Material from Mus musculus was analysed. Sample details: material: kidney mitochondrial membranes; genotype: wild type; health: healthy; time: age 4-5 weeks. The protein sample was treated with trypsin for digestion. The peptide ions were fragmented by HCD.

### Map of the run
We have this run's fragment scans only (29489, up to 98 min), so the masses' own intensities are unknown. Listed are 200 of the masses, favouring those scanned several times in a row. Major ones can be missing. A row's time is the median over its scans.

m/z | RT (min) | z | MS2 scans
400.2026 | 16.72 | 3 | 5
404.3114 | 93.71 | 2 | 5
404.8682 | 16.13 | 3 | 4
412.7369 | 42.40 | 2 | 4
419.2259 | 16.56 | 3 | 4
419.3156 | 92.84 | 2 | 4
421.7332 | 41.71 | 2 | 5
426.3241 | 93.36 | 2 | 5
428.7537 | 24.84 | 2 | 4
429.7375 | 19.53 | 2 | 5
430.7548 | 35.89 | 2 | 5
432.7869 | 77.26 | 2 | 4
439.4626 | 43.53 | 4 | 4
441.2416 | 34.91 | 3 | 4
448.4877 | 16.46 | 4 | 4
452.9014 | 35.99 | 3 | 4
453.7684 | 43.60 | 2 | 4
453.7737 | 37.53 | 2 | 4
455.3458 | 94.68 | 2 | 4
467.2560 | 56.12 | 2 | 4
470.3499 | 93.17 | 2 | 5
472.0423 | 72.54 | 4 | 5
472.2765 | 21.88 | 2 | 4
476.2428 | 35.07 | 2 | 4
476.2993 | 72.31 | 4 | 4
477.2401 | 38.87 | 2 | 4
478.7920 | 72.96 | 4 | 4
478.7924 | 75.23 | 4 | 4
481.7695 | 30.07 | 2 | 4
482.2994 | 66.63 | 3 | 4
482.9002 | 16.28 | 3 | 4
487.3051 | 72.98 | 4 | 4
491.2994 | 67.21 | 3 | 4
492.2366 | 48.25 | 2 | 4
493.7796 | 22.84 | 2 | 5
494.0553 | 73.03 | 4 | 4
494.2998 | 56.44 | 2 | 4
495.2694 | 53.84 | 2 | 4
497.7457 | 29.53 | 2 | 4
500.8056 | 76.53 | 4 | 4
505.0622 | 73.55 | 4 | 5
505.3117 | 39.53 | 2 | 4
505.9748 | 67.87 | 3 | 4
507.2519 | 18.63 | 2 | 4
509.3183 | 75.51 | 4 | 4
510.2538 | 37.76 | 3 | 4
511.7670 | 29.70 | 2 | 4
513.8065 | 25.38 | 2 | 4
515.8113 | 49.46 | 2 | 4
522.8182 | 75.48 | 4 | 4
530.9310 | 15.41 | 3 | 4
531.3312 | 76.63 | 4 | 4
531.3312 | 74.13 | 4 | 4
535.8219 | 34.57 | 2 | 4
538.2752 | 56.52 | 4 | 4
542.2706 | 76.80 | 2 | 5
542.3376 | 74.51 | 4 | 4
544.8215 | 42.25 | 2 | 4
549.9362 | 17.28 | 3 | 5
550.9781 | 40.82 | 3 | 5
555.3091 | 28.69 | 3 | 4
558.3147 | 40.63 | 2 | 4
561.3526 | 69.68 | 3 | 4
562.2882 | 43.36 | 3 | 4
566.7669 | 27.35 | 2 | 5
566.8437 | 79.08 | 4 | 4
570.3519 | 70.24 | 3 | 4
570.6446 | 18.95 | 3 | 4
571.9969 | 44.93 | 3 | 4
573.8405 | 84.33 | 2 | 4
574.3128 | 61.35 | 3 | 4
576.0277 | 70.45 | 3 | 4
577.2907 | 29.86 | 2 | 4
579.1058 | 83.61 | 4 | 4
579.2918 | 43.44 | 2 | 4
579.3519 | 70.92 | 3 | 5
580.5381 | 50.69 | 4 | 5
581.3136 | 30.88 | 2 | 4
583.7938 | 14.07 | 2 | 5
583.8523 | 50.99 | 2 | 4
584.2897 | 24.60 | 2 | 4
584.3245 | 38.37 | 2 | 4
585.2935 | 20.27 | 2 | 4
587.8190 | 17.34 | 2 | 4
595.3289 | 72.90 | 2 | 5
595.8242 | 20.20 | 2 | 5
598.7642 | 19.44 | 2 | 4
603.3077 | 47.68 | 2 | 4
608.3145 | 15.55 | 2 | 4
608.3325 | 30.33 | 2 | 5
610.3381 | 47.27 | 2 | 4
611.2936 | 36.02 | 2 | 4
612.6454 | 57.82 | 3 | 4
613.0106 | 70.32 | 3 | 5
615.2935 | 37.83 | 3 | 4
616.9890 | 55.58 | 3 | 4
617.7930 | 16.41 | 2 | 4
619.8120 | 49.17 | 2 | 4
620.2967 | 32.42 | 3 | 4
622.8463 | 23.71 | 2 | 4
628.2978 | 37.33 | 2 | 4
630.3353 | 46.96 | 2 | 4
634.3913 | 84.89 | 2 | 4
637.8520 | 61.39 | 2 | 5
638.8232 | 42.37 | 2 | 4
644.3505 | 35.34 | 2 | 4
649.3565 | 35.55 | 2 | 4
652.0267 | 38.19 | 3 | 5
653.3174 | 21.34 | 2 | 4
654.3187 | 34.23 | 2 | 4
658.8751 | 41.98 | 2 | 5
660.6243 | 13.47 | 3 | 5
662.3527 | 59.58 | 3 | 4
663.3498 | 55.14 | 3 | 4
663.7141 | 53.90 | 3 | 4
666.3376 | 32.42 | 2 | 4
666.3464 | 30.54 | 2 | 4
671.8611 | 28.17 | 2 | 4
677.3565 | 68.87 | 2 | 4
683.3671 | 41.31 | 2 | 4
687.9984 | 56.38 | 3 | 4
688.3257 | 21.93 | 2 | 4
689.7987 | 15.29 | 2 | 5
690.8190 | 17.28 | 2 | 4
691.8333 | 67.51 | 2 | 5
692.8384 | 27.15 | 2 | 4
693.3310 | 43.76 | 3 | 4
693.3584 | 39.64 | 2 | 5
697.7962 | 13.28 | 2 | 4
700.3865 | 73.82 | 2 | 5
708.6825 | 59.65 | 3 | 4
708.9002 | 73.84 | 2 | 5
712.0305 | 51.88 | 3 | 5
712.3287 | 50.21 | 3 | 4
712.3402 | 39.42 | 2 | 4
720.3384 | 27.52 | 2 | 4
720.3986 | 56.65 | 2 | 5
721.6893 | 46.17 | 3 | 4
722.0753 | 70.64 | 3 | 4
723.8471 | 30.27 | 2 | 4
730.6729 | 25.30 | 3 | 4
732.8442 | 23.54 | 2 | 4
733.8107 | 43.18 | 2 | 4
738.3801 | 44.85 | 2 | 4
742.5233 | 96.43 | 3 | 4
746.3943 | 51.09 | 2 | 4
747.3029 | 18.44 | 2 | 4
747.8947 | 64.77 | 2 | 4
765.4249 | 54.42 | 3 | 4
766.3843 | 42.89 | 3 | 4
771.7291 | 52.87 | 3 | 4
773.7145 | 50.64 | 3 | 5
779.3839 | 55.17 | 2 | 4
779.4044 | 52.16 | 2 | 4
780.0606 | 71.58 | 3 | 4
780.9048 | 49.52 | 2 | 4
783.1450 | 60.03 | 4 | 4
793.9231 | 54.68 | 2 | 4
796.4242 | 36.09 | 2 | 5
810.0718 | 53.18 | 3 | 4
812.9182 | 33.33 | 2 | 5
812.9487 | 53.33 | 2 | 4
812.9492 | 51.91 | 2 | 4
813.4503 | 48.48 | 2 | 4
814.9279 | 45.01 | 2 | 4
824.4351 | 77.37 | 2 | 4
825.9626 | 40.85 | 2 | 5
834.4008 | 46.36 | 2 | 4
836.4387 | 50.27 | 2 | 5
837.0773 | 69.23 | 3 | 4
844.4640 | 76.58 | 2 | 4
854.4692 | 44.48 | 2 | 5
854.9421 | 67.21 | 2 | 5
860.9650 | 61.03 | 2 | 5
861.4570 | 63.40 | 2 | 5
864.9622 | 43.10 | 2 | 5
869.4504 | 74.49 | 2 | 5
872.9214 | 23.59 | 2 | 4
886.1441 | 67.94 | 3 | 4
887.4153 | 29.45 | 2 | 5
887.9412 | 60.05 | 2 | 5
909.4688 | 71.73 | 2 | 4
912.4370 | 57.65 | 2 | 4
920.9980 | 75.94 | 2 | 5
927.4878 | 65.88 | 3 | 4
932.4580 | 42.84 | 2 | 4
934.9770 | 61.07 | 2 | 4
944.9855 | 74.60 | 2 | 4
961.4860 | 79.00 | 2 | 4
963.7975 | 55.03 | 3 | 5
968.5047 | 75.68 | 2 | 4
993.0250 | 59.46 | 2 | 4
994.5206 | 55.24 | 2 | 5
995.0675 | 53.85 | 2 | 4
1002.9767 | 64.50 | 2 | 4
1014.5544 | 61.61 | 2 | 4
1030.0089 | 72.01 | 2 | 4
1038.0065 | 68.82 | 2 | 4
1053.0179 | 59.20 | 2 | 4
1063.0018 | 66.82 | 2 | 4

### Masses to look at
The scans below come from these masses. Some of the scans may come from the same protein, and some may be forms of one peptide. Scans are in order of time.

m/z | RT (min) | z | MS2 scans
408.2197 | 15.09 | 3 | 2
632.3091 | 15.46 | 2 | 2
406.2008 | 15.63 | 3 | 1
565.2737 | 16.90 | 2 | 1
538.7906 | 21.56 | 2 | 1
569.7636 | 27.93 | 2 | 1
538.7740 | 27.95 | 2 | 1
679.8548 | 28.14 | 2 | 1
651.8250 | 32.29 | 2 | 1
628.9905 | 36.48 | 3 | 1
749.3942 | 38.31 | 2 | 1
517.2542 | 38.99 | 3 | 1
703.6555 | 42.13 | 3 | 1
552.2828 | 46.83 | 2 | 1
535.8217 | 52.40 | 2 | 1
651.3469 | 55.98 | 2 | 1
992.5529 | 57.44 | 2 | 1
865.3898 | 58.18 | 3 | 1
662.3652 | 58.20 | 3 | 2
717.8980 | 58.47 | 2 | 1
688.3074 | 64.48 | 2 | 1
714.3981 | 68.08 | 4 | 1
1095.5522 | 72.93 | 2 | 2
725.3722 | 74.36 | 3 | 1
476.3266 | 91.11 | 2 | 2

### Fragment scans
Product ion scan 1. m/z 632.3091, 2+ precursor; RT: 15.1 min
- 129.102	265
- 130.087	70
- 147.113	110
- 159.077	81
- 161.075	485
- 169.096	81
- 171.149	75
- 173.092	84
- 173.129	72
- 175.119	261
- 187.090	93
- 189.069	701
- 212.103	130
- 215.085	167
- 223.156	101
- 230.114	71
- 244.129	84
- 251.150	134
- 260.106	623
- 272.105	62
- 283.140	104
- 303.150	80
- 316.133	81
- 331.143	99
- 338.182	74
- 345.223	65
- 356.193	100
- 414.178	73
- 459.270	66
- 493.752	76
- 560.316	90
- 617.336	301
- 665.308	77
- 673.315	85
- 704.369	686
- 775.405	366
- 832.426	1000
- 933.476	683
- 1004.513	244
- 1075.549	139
Interpreted peaks:
175.12 → y1 +R
345.22 → y3 +AV
459.27 → y4 +N
560.32 → y5 +T
617.34 → y6 +G
704.37 → y7 +S
775.41 → y8 +A
832.43 → y9 +G
933.48 → y10 +T
1004.51 → y11 +A
1075.55 → y12 +A
189.07 → b2 +GM
260.11 → b3 +A
331.14 → b4 +A
493.75 → y11-H2O(2+)
414.18 → b5-H2O
161.08 → a2
303.15 → a4
159.08 → internal TG
173.09 → internal AT
212.10 → internal ATG-H2O
230.11 → internal ATG
244.13 → internal AAT
First choice: GMAATGASGTNAVR - near certain, 99%

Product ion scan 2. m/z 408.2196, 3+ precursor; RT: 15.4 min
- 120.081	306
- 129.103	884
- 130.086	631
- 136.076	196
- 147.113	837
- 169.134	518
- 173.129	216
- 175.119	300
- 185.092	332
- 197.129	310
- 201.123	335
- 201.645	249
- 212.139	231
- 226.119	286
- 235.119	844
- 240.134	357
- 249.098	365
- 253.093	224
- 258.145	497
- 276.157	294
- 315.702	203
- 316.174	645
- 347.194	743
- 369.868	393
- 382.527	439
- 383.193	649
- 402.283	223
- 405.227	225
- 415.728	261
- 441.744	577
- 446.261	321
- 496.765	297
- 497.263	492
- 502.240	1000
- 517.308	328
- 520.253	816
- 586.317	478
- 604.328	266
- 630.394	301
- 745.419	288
Interpreted peaks:
147.11 → y1 +K
402.28 → y3 +RV
201.65 → y3(2+)
517.31 → y4 +N[+0.9840]
630.39 → y5 +L
315.70 → y5(2+)
129.10 → y1-H2O
130.09 → y1-NH3
120.08 → imm(F)
First choice: GTADTFLN[+0.9840]RVK - near certain, 99%

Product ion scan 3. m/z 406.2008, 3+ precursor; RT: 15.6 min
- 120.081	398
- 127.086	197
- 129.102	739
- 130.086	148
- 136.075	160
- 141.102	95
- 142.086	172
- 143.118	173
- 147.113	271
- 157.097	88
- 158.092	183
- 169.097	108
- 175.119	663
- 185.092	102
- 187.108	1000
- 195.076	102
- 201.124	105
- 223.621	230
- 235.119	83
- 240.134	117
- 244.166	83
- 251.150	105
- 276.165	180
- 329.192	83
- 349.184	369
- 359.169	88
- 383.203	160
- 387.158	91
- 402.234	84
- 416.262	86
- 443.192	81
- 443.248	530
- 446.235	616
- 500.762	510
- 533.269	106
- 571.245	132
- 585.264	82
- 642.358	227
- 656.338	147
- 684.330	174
Interpreted peaks:
175.12 → y1 +R
349.18 → y3 +SS
446.24 → y4 +P
223.62 → y4(2+)
533.27 → y5 +S
387.16 → b3 +DDR
571.25 → b5 +PS
684.33 → b6 +L
158.09 → y1-NH3
359.17 → a3
656.34 → a6
First choice: DDRPSLSPSSR - near certain, 99%

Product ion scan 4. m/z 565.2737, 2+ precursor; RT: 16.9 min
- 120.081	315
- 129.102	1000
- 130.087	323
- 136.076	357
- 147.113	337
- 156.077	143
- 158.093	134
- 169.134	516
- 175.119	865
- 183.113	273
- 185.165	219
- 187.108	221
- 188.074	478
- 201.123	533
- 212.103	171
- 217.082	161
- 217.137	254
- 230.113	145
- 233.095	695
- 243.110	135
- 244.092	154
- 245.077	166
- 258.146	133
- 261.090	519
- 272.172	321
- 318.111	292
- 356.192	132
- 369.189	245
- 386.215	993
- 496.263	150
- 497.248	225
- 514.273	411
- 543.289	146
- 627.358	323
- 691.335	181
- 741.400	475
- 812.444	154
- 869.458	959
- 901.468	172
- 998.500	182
Interpreted peaks:
175.12 → y1 +R
386.22 → y3 +PN
514.27 → y4 +Q
627.36 → y5 +I
741.40 → y6 +N
812.44 → y7 +A
869.46 → y8 +G
998.50 → y9 +E
261.09 → b2 +ME
318.11 → b3 +G
158.09 → y1-NH3
369.19 → y3-NH3
496.26 → y4-H2O
497.25 → y4-NH3
233.10 → a2
212.10 → internal PN
243.11 → internal GAN
356.19 → internal NIQ
First choice: MEGANIQPNR - near certain, 99%

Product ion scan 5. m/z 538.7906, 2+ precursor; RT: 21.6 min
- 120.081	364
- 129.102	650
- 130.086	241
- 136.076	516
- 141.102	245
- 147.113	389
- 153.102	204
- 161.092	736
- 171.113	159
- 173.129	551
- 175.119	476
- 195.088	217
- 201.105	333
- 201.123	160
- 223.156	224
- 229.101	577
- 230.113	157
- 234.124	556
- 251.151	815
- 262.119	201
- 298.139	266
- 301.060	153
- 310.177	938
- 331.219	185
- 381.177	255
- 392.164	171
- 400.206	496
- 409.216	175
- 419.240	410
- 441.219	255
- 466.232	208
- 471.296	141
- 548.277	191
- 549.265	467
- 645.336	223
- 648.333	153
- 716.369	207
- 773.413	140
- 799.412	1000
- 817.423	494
Interpreted peaks:
161.09 → y2 +AA
251.15 → b2 +LH
419.24 → b4 +PA
645.34 → b6 +PE
716.37 → b7 +A
817.42 → b8 +T
409.22 → b8(2+)
799.41 → b8-H2O
400.21 → b8-H2O(2+)
223.16 → a2
298.14 → internal APE
466.23 → internal PAPEA
First choice: LHPAPEATVAA - near certain, 99%

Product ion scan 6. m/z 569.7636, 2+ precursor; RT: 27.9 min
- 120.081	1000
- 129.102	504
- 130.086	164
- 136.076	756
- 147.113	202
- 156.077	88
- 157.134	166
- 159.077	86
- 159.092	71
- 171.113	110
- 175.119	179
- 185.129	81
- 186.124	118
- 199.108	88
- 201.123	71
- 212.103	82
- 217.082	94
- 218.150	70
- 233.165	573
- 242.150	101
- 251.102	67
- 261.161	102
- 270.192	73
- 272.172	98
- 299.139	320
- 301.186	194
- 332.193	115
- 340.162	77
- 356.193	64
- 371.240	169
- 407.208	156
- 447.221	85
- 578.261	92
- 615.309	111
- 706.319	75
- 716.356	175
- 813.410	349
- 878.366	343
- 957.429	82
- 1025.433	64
Interpreted peaks:
147.11 → y1 +K
218.15 → y2 +A
332.19 → y3 +N
447.22 → y4 +D
578.26 → y5 +M
706.32 → y6 +Q
878.37 → y8 +GD
1025.43 → y9 +F
261.16 → b2 +LF
129.10 → y1-H2O
130.09 → y1-NH3
201.12 → y2-NH3
233.17 → a2
120.08 → imm(F)
First choice: LFGDQMDNAK - near certain, 99%

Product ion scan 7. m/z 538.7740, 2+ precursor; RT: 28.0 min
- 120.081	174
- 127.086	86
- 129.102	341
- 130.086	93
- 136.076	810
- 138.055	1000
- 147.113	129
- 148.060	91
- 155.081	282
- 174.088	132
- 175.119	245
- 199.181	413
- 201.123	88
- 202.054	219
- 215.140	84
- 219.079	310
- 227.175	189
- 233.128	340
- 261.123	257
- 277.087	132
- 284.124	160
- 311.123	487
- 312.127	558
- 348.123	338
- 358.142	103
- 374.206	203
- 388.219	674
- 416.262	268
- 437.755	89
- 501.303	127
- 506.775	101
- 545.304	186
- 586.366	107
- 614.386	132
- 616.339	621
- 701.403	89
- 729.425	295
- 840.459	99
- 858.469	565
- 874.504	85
Interpreted peaks:
175.12 → y1 +R
416.26 → y4 +ALG
545.30 → y5 +E
616.34 → y6 +A
729.43 → y7 +I
858.47 → y8 +E
219.08 → b2 +AM[+15.9949]
348.12 → b3 +E
840.46 → y8-H2O
155.08 → b2-CH4SO
284.12 → b3-CH4SO
506.78 → precursor-CH4SO(2+)
First choice: AM[+15.9949]EIAEALGR - near certain, 99%

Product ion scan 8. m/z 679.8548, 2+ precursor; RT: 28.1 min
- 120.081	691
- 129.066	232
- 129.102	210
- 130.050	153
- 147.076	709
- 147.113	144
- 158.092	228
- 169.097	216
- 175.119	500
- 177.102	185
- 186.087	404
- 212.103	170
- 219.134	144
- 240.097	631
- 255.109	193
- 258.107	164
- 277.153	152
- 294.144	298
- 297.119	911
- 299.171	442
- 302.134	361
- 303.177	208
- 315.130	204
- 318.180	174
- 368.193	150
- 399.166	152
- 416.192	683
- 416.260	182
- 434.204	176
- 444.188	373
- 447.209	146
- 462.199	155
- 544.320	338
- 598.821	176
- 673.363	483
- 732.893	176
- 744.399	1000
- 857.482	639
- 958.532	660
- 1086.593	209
Interpreted peaks:
175.12 → y1 +R
303.18 → y2 +Q
416.26 → y3 +L
544.32 → y4 +Q
673.36 → y5 +E
744.40 → y6 +A
857.48 → y7 +L
958.53 → y8 +T
1086.59 → y9 +Q
158.09 → y1-NH3
598.82 → y10-H2O(2+)
255.11 → b3-H2O
First choice: GSQQTLAEQLQR - near certain, 99%

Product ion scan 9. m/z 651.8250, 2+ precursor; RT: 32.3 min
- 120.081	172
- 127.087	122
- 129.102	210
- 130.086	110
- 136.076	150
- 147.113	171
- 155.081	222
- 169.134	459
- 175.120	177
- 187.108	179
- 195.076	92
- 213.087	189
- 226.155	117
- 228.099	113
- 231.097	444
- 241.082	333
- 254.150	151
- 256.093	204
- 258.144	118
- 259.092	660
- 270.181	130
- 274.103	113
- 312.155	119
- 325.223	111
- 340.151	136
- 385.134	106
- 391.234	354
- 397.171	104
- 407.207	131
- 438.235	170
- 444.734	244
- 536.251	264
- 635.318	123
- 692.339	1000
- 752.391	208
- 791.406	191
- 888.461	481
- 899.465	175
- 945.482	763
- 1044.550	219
Interpreted peaks:
175.12 → y1 +R
407.21 → y3 +TM
536.25 → y4 +E
635.32 → y5 +V
692.34 → y6 +G
791.41 → y7 +V
888.46 → y8 +P
444.73 → y8(2+)
945.48 → y9 +G
1044.55 → y10 +V
259.09 → b2 +EE
241.08 → b2-H2O
340.15 → b3-H2O
397.17 → b4-H2O
231.10 → a2
127.09 → internal GP-CO
155.08 → internal GP
254.15 → internal VGP
First choice: EEVGPVGVETMR - very likely, 90%

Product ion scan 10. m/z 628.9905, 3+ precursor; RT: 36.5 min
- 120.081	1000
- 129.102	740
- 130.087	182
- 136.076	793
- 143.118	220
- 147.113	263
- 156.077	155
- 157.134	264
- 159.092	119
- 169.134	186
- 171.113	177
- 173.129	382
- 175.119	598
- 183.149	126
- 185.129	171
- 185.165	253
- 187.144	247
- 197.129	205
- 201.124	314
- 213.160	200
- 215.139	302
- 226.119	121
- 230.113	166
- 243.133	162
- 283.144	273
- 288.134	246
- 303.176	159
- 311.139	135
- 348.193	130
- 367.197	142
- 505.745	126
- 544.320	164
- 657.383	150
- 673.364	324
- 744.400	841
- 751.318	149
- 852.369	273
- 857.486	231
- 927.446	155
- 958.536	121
Compared with scan 8, the neutral mass is about 526.25 Da heavier. Recurring here: scan 8's y1, y2, y4, y5, y6, y7 and y8.
Interpreted peaks:
175.12 → y1 +R
303.18 → y2 +Q
544.32 → y4 +QL
673.36 → y5 +E
744.40 → y6 +A
857.49 → y7 +L
958.54 → y8 +T
243.13 → b2 +LE
505.75 → b9-H2O(2+)
215.14 → a2
120.08 → imm(F)
First choice: LEFHGSQQTLAEQLQR - near certain, 99%

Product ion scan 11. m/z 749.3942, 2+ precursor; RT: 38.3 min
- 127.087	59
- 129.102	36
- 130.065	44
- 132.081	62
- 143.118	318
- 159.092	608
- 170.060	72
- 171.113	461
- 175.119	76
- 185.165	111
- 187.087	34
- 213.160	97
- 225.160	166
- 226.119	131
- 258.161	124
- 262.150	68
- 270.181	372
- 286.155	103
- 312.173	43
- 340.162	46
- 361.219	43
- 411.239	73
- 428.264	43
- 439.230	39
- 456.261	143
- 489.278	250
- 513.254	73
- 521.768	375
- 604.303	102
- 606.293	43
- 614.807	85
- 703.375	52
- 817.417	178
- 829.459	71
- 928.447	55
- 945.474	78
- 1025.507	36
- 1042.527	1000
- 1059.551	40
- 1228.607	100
Interpreted peaks:
175.12 → y1 +R
262.15 → y2 +S
361.22 → y3 +V
489.28 → y4 +Q
604.30 → y5 +D
703.38 → y6 +V
817.42 → y7 +N
945.47 → y8 +Q
1042.53 → y9 +P
521.77 → y9(2+)
1228.61 → y10 +W
614.81 → y10(2+)
171.11 → b2 +AV
270.18 → b3 +V
456.26 → b4 +W
928.45 → y8-NH3
1025.51 → y9-NH3
513.25 → y9-NH3(2+)
606.29 → y10-NH3(2+)
143.12 → a2
428.26 → a4
226.12 → internal PQ
258.16 → internal VW-CO
286.16 → internal VW
340.16 → internal PQN
439.23 → internal PQNV
159.09 → imm(W)
First choice: AVVWPQNVDQVSR - near certain, 99%

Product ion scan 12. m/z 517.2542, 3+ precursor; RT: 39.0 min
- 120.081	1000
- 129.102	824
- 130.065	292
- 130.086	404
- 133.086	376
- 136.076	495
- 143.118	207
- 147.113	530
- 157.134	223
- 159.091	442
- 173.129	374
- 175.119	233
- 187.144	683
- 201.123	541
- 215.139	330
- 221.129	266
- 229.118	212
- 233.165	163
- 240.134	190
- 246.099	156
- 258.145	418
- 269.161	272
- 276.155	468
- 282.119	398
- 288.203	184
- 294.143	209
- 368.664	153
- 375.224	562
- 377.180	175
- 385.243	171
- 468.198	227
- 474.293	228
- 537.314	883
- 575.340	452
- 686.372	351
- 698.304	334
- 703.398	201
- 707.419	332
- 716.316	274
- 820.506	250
Interpreted peaks:
147.11 → y1 +K
276.16 → y2 +E
375.22 → y3 +V
474.29 → y4 +V
575.34 → y5 +T
703.40 → y6 +Q
282.12 → b3 +GSH
468.20 → b4 +W
716.32 → b6 +FT
129.10 → y1-H2O
130.09 → y1-NH3
258.15 → y2-H2O
686.37 → y6-NH3
698.30 → b6-H2O
173.13 → internal TV-CO
201.12 → internal TV
229.12 → internal VE
120.08 → imm(F)
159.09 → imm(W)
First choice: GSHWFTMQTVVEK - near certain, 99%

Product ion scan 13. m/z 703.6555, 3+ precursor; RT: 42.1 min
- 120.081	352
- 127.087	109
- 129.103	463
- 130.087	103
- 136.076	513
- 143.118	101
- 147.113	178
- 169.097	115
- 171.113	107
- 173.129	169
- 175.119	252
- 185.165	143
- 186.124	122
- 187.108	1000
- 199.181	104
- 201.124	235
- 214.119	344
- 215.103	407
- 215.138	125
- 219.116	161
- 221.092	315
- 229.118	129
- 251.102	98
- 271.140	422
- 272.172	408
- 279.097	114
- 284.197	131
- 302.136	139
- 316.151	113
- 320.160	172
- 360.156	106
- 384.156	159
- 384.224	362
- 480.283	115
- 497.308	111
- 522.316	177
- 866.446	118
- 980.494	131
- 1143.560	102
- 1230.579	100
Interpreted peaks:
175.12 → y1 +R
272.17 → y2 +P
522.32 → y4 +HL
866.45 → y7 +TQD
980.49 → y8 +N
1143.56 → y9 +Y
1230.58 → y10 +S
215.10 → b2 +DV
187.11 → a2
316.15 → internal LSD
136.08 → imm(Y)
First choice: DVLSDYDASYNTQDHLPR - very likely, 90%

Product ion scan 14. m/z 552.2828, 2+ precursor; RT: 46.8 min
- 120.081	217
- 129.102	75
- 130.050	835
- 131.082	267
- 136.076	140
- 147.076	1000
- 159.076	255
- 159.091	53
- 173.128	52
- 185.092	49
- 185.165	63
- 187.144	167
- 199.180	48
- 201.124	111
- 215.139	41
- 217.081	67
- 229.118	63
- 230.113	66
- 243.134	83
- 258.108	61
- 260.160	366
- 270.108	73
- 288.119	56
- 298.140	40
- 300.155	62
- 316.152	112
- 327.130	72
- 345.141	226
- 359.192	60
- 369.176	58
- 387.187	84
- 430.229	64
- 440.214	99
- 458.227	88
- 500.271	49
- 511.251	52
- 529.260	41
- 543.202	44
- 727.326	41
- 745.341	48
Interpreted peaks:
147.08 → y1 +Q
260.16 → y2 +L
159.08 → b2 +SA
230.11 → b3 +A
345.14 → b4 +D
458.23 → b5 +I
529.26 → b6 +A
745.34 → b8 +SE
130.05 → y1-NH3
243.13 → y2-NH3
327.13 → b4-H2O
440.21 → b5-H2O
511.25 → b6-H2O
727.33 → b8-H2O
131.08 → a2
430.23 → a5
201.12 → internal DI-CO
217.08 → internal SE
229.12 → internal DI
258.11 → internal AAD
270.11 → internal ASE-H2O
288.12 → internal ASE
298.14 → internal SEV-H2O
300.16 → internal ADI
316.15 → internal SEV
387.19 → internal DIAS
First choice: SAADIASEVLQ - near certain, 99%

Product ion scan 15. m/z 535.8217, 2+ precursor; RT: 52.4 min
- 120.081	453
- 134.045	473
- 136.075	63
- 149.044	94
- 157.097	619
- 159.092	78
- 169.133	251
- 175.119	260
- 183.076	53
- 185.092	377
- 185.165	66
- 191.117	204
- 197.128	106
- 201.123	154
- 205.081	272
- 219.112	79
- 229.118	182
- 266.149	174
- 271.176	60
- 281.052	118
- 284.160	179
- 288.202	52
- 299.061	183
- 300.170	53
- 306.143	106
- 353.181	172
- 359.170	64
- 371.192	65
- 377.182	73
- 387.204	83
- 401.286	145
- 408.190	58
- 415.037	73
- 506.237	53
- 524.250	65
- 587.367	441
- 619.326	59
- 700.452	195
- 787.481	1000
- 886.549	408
Interpreted peaks:
175.12 → y1 +R
288.20 → y2 +L
401.29 → y3 +L
587.37 → y4 +W
700.45 → y5 +I
787.48 → y6 +S
886.55 → y7 +V
185.09 → b2 +SP
284.16 → b3 +V
371.19 → b4 +S
271.18 → y2-NH3
266.15 → b3-H2O
353.18 → b4-H2O
157.10 → a2
169.13 → internal PV-CO
197.13 → internal PV
201.12 → internal SI
300.17 → internal IW
387.20 → internal SIW
159.09 → imm(W)
First choice: SPVSIWLLR - near certain, 99%

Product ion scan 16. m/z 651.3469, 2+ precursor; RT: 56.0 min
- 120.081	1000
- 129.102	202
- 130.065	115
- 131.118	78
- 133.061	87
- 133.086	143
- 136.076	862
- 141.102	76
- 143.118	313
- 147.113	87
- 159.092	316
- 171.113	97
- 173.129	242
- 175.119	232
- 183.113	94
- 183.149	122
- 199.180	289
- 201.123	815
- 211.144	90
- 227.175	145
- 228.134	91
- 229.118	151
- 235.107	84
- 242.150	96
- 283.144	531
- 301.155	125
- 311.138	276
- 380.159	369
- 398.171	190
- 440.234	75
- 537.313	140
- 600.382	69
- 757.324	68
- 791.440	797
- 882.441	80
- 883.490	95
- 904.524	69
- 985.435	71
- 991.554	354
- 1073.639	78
Interpreted peaks:
175.12 → y1 +R
791.44 → y7
904.52 → y8 +L
991.55 → y9 +S
311.14 → b2 +YF
398.17 → b3 +S
380.16 → b3-H2O
283.14 → a2
173.13 → internal SL-CO
183.11 → internal SL-H2O
183.15 → internal LP-CO
201.12 → internal SL
211.14 → internal LP
235.11 → internal FS
120.08 → imm(F)
136.08 → imm(Y)
First choice: YFSLPSVVFSR - very likely, 90%

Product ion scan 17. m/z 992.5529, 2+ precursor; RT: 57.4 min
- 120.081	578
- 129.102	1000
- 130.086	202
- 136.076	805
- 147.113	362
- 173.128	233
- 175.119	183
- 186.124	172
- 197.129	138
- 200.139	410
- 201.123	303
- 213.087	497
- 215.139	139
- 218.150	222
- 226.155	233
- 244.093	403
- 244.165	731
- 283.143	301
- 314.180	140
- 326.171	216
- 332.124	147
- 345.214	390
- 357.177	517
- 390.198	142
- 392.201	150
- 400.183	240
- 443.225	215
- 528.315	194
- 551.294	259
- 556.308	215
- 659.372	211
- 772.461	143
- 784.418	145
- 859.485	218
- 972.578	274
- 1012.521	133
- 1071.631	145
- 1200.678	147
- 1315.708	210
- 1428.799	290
Interpreted peaks:
147.11 → y1 +K
244.17 → y2 +P
345.21 → y3 +T
659.37 → y6 +SQV
772.46 → y7 +L
859.49 → y8 +S
972.58 → y9 +I
1071.63 → y10 +V
1200.68 → y11 +E
1315.71 → y12 +D
1428.80 → y13 +L
200.14 → b2 +AK
314.18 → b3 +N
443.23 → b4 +E
556.31 → b5 +I
784.42 → b7 +LD
1012.52 → b9 +EV
129.10 → y1-H2O
130.09 → y1-NH3
226.16 → y2-H2O
528.32 → a5
357.18 → internal NEI
First choice: AKNEILDEVISLSQVTPK - near certain, 99%

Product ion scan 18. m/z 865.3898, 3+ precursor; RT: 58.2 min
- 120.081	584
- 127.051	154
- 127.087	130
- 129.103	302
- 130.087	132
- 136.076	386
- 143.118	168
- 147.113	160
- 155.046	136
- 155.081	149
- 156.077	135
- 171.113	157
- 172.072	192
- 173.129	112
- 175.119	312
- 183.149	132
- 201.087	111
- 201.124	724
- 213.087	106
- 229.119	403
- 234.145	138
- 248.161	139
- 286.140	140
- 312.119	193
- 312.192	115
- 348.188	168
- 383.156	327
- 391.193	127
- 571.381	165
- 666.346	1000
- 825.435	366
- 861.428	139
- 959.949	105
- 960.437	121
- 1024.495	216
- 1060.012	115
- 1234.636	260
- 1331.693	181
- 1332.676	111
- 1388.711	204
Interpreted peaks:
147.11 → y1 +K
234.15 → y2 +S
348.19 → y3 +N
959.95 → y15(2+)
1060.01 → y17(2+) +SI
129.10 → y1-H2O
130.09 → y1-NH3
155.05 → b2-H2O
120.08 → imm(F)
136.08 → imm(Y)
First choice: GN[+0.9840]SSESIEAIREYEEEFFQNSK - long shot, 15%; GNSSESIEAIREYEEEFFQ[+0.9840]NSK - long shot, 10%; GNSSESIEAIREYEEEFFQN[+0.9840]SK - long shot, 10%
The peaks do not settle the modification site.

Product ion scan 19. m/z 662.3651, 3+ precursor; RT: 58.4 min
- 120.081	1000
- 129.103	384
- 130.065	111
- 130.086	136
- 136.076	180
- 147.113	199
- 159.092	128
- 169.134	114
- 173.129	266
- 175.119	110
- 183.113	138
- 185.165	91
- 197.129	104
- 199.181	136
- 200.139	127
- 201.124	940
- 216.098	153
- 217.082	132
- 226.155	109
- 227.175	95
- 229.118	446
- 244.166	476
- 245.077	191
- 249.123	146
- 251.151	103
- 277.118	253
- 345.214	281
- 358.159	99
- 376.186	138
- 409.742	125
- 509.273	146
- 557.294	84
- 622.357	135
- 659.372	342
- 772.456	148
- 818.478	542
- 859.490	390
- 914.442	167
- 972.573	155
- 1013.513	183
Relative to scan 17, this peptide measures about 0.98 Da heavier. Shared peaks include that scan's b2, y1, y2, y3, y6, y7, y8 and y9. Moved by the same mass: that scan's b5 to 557.29, b9 to 1013.51.
Interpreted peaks:
147.11 → y1 +K
244.17 → y2 +P
345.21 → y3 +T
659.37 → y6 +SQV
772.46 → y7 +L
859.49 → y8 +S
972.57 → y9 +I
200.14 → b2 +AK
557.29 → b5 +N[+0.9840]EI
914.44 → b8 +LDE
1013.51 → b9 +V
129.10 → y1-H2O
130.09 → y1-NH3
226.16 → y2-H2O
183.11 → b2-NH3
358.16 → internal N[+0.9840]EI
First choice: AKN[+0.9840]EILDEVISLSQVTPK - very likely, 95%

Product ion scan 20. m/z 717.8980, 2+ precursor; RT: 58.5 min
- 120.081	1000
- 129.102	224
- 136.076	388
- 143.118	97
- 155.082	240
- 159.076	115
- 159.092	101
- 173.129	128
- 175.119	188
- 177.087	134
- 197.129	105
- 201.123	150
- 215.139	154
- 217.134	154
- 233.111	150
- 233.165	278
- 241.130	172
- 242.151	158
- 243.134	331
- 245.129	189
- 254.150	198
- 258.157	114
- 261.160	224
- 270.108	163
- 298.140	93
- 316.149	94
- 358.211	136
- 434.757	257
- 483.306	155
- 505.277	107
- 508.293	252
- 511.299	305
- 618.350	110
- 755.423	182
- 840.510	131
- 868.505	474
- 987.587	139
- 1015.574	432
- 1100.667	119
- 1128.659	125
Interpreted peaks:
618.35 → y6
201.12 → b2 +VT
316.15 → b3 +D
129.10 → y1-H2O
298.14 → b3-H2O
173.13 → a2
120.08 → imm(F)
First choice: VTDLFLQLVDSGK - toss-up, 50%

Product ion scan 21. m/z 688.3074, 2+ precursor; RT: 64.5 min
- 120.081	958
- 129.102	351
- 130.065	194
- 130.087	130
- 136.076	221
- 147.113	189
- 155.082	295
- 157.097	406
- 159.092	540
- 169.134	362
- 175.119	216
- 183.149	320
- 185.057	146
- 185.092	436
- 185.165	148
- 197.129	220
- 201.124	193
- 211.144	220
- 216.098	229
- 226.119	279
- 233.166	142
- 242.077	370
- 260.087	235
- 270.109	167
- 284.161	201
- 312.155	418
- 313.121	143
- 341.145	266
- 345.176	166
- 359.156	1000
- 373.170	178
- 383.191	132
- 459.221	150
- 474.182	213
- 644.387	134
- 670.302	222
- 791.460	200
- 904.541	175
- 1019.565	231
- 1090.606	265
Interpreted peaks:
359.16 → y4
474.18 → y5 +D
670.30 → y7 +PV
260.09 → b3 +DSG
373.17 → b4 +L
341.15 → y4-H2O
185.06 → b2-H2O
242.08 → b3-H2O
345.18 → a4
226.12 → internal PGA
270.11 → internal DPG
312.16 → internal PVD
459.22 → internal FPVD
120.08 → imm(F)
159.09 → imm(W)
First choice: DSGLWFPVDPGAD - likely, 70%

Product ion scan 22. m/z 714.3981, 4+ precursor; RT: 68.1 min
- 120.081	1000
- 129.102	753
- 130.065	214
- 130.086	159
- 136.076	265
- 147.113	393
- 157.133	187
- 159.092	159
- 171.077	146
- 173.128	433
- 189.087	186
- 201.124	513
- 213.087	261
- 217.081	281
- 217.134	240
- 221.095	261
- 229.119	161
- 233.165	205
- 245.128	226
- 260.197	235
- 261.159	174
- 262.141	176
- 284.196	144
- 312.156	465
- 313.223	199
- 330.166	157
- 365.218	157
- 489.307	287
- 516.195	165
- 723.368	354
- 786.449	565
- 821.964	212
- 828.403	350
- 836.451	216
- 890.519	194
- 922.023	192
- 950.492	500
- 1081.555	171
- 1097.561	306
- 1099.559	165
Interpreted peaks:
147.11 → y1 +K
260.20 → y2 +L
890.52 → y8
786.45 → y14(2+)
821.96 → y15(2+) +A
922.02 → y17(2+) +SL
313.22 → b3 +KAL
828.40 → b8
1099.56 → b11 +LAS
129.10 → y1-H2O
130.09 → y1-NH3
1081.56 → b11-H2O
312.16 → internal ESL-H2O
330.17 → internal ESL
516.20 → internal PSSED
First choice: KALPSSEDLASLAPDLDKITESLSLLK - very likely, 90%

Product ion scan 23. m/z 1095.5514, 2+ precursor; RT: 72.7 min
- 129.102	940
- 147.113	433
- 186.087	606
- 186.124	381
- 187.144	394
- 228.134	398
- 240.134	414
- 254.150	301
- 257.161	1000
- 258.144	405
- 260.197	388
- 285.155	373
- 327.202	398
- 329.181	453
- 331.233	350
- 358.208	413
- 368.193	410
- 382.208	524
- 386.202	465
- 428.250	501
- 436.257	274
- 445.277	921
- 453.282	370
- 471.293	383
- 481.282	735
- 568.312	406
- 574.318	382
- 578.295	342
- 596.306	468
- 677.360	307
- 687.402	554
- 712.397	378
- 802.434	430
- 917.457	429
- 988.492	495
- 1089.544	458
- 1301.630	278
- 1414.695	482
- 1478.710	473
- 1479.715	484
Interpreted peaks:
147.11 → y1 +K
260.20 → y2 +L
331.23 → y3 +A
445.28 → y4 +N
574.32 → y5 +E
687.40 → y6 +L
802.43 → y7 +D
917.46 → y8 +D
988.49 → y9 +A
1089.54 → y10 +T
1478.71 → y13 +LEM[+15.9949]
186.09 → b3 +GAG
285.16 → b4 +V
386.20 → b5 +T
712.40 → b8 +LNV
129.10 → y1-H2O
428.25 → y4-NH3
1414.70 → y13-CH4SO
368.19 → b5-H2O
481.28 → b6-H2O
596.31 → b7-NH3
257.16 → a4
358.21 → a5
228.13 → internal LN
240.13 → internal GVT-H2O
258.14 → internal GVT
327.20 → internal LNV
329.18 → internal TLN
1479.72 → y13 isotope
First choice: GAGVTLNVLEM[+15.9949]TADDLENALK - near certain, 99%

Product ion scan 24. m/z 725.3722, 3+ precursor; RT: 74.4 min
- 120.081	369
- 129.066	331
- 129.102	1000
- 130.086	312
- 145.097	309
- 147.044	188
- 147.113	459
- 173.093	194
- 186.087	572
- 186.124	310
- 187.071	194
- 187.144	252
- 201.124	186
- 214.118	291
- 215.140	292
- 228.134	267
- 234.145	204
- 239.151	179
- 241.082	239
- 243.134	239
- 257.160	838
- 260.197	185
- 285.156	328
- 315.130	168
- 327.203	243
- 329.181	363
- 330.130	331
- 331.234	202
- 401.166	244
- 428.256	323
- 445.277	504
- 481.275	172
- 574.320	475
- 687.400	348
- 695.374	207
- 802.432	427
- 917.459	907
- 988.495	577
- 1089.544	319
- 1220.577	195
Compared with scan 23, the neutral mass is about 15.99 Da lighter. The peaks in common include scan 23's y3, y4, y5, y6, y7, y8, y9 and y10.
Interpreted peaks:
147.11 → y1 +K
260.20 → y2 +L
331.23 → y3 +A
445.28 → y4 +N
574.32 → y5 +E
687.40 → y6 +L
802.43 → y7 +D
917.46 → y8 +D
988.50 → y9 +A
1089.54 → y10 +T
1220.58 → y11 +M
129.07 → b2 +GA
186.09 → b3 +G
285.16 → b4 +V
129.10 → y1-H2O
130.09 → y1-NH3
481.28 → b6-H2O
695.37 → b8-NH3
257.16 → a4
145.10 → internal TA-CO
173.09 → internal TA
186.12 → internal NV-CO
187.07 → internal AD
187.14 → internal TL-CO
201.12 → internal VT
214.12 → internal NV
215.14 → internal TL
228.13 → internal LN
243.13 → internal LE
315.13 → internal ENA
327.20 → internal LNV
329.18 → internal TLN
First choice: GAGVTLNVLEMTADDLENALK - near certain, 99%

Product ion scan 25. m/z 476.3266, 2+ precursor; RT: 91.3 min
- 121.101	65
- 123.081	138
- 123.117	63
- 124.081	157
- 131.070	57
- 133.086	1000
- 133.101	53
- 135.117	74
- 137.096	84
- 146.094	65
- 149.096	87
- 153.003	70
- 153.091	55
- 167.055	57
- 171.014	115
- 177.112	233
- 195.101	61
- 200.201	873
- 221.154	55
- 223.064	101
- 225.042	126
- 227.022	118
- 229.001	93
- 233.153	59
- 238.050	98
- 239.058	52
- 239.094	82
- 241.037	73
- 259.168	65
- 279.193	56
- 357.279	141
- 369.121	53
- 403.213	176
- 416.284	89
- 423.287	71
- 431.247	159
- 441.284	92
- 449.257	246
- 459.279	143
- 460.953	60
Interpreted peaks: no ion series assigned
First choice: no reliable match

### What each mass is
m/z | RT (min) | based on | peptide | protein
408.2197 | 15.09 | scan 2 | GTADTFLN[+0.9840]RVK | Abhd16a
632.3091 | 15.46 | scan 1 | GMAATGASGTNAVR | Ldhd
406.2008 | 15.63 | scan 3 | DDRPSLSPSSR | Lrpprc
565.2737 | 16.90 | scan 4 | MEGANIQPNR | Lrpprc
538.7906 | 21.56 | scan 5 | LHPAPEATVAA | Ldhd
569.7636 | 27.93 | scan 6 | LFGDQMDNAK | Ugt1a7 (or a close relative)
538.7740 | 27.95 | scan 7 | AM[+15.9949]EIAEALGR | Ugt1a7 (or a close relative)
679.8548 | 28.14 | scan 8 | GSQQTLAEQLQR | Ldhd
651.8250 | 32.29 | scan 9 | EEVGPVGVETMR | Ldhd
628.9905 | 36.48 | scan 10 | LEFHGSQQTLAEQLQR | Ldhd
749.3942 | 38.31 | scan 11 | AVVWPQNVDQVSR | Ldhd
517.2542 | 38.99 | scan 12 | GSHWFTMQTVVEK | Ugt1a7
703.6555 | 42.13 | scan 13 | DVLSDYDASYNTQDHLPR | Opa1
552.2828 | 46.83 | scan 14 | SAADIASEVLQ | Ugt1a7
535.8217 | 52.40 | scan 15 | SPVSIWLLR | Ugt1a7 (or a close relative)
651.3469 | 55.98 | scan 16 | YFSLPSVVFSR | Ugt1a7
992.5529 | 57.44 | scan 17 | AKNEILDEVISLSQVTPK | Opa1
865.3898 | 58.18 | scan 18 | GN[+0.9840]SSESIEAIREYEEEFFQNSK (only a guess) | Opa1, if the peptide is right
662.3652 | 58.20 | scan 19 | AKN[+0.9840]EILDEVISLSQVTPK | Opa1
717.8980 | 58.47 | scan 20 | VTDLFLQLVDSGK (only a guess) | Lrpprc, if the peptide is right
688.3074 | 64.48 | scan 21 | DSGLWFPVDPGAD (uncertain) | Ldhd, if the peptide is right
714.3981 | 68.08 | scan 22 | KALPSSEDLASLAPDLDKITESLSLLK | Opa1
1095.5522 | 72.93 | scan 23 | GAGVTLNVLEM[+15.9949]TADDLENALK | Ugt1a7 (or a close relative)
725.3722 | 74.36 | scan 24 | GAGVTLNVLEMTADDLENALK | Ugt1a7 (or a close relative)
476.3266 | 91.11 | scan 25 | unlabelled | -

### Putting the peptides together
- Scans 1, 5, 8, 9, 10 and 11: 6 peptides of Probable D-lactate dehydrogenase, mitochondrial (Ldhd, Q7TNG8). These scans cover residues 68-80, 166-179, 239-249, 303-318 and 455-466 of its 484 residues. Scan 21 may belong here too.
- Scans 3 and 4: 2 peptides of Leucine-rich PPR motif-containing protein, mitochondrial (Lrpprc, Q6PB66). These scans cover residues 187-196 and 1017-1027 of its 1392 residues. Scan 20 may belong here too.
- Scans 6, 7, 12, 14, 15, 16, 23 and 24: 7 peptides of UDP-glucuronosyltransferase 1A7 (Ugt1a7, Q6ZQM8). These scans cover residues 35-47, 161-171, 227-237, 247-255, 317-326, 391-400 and 406-426 of its 531 residues. 4 of the peptides could also come from a close relative.
- Scans 13, 17, 19 and 22: 3 peptides of Dynamin-like GTPase OPA1, mitochondrial (Opa1, P58281). These scans cover residues 154-180, 273-290 and 597-614 of its 960 residues. Scan 18 may belong here too.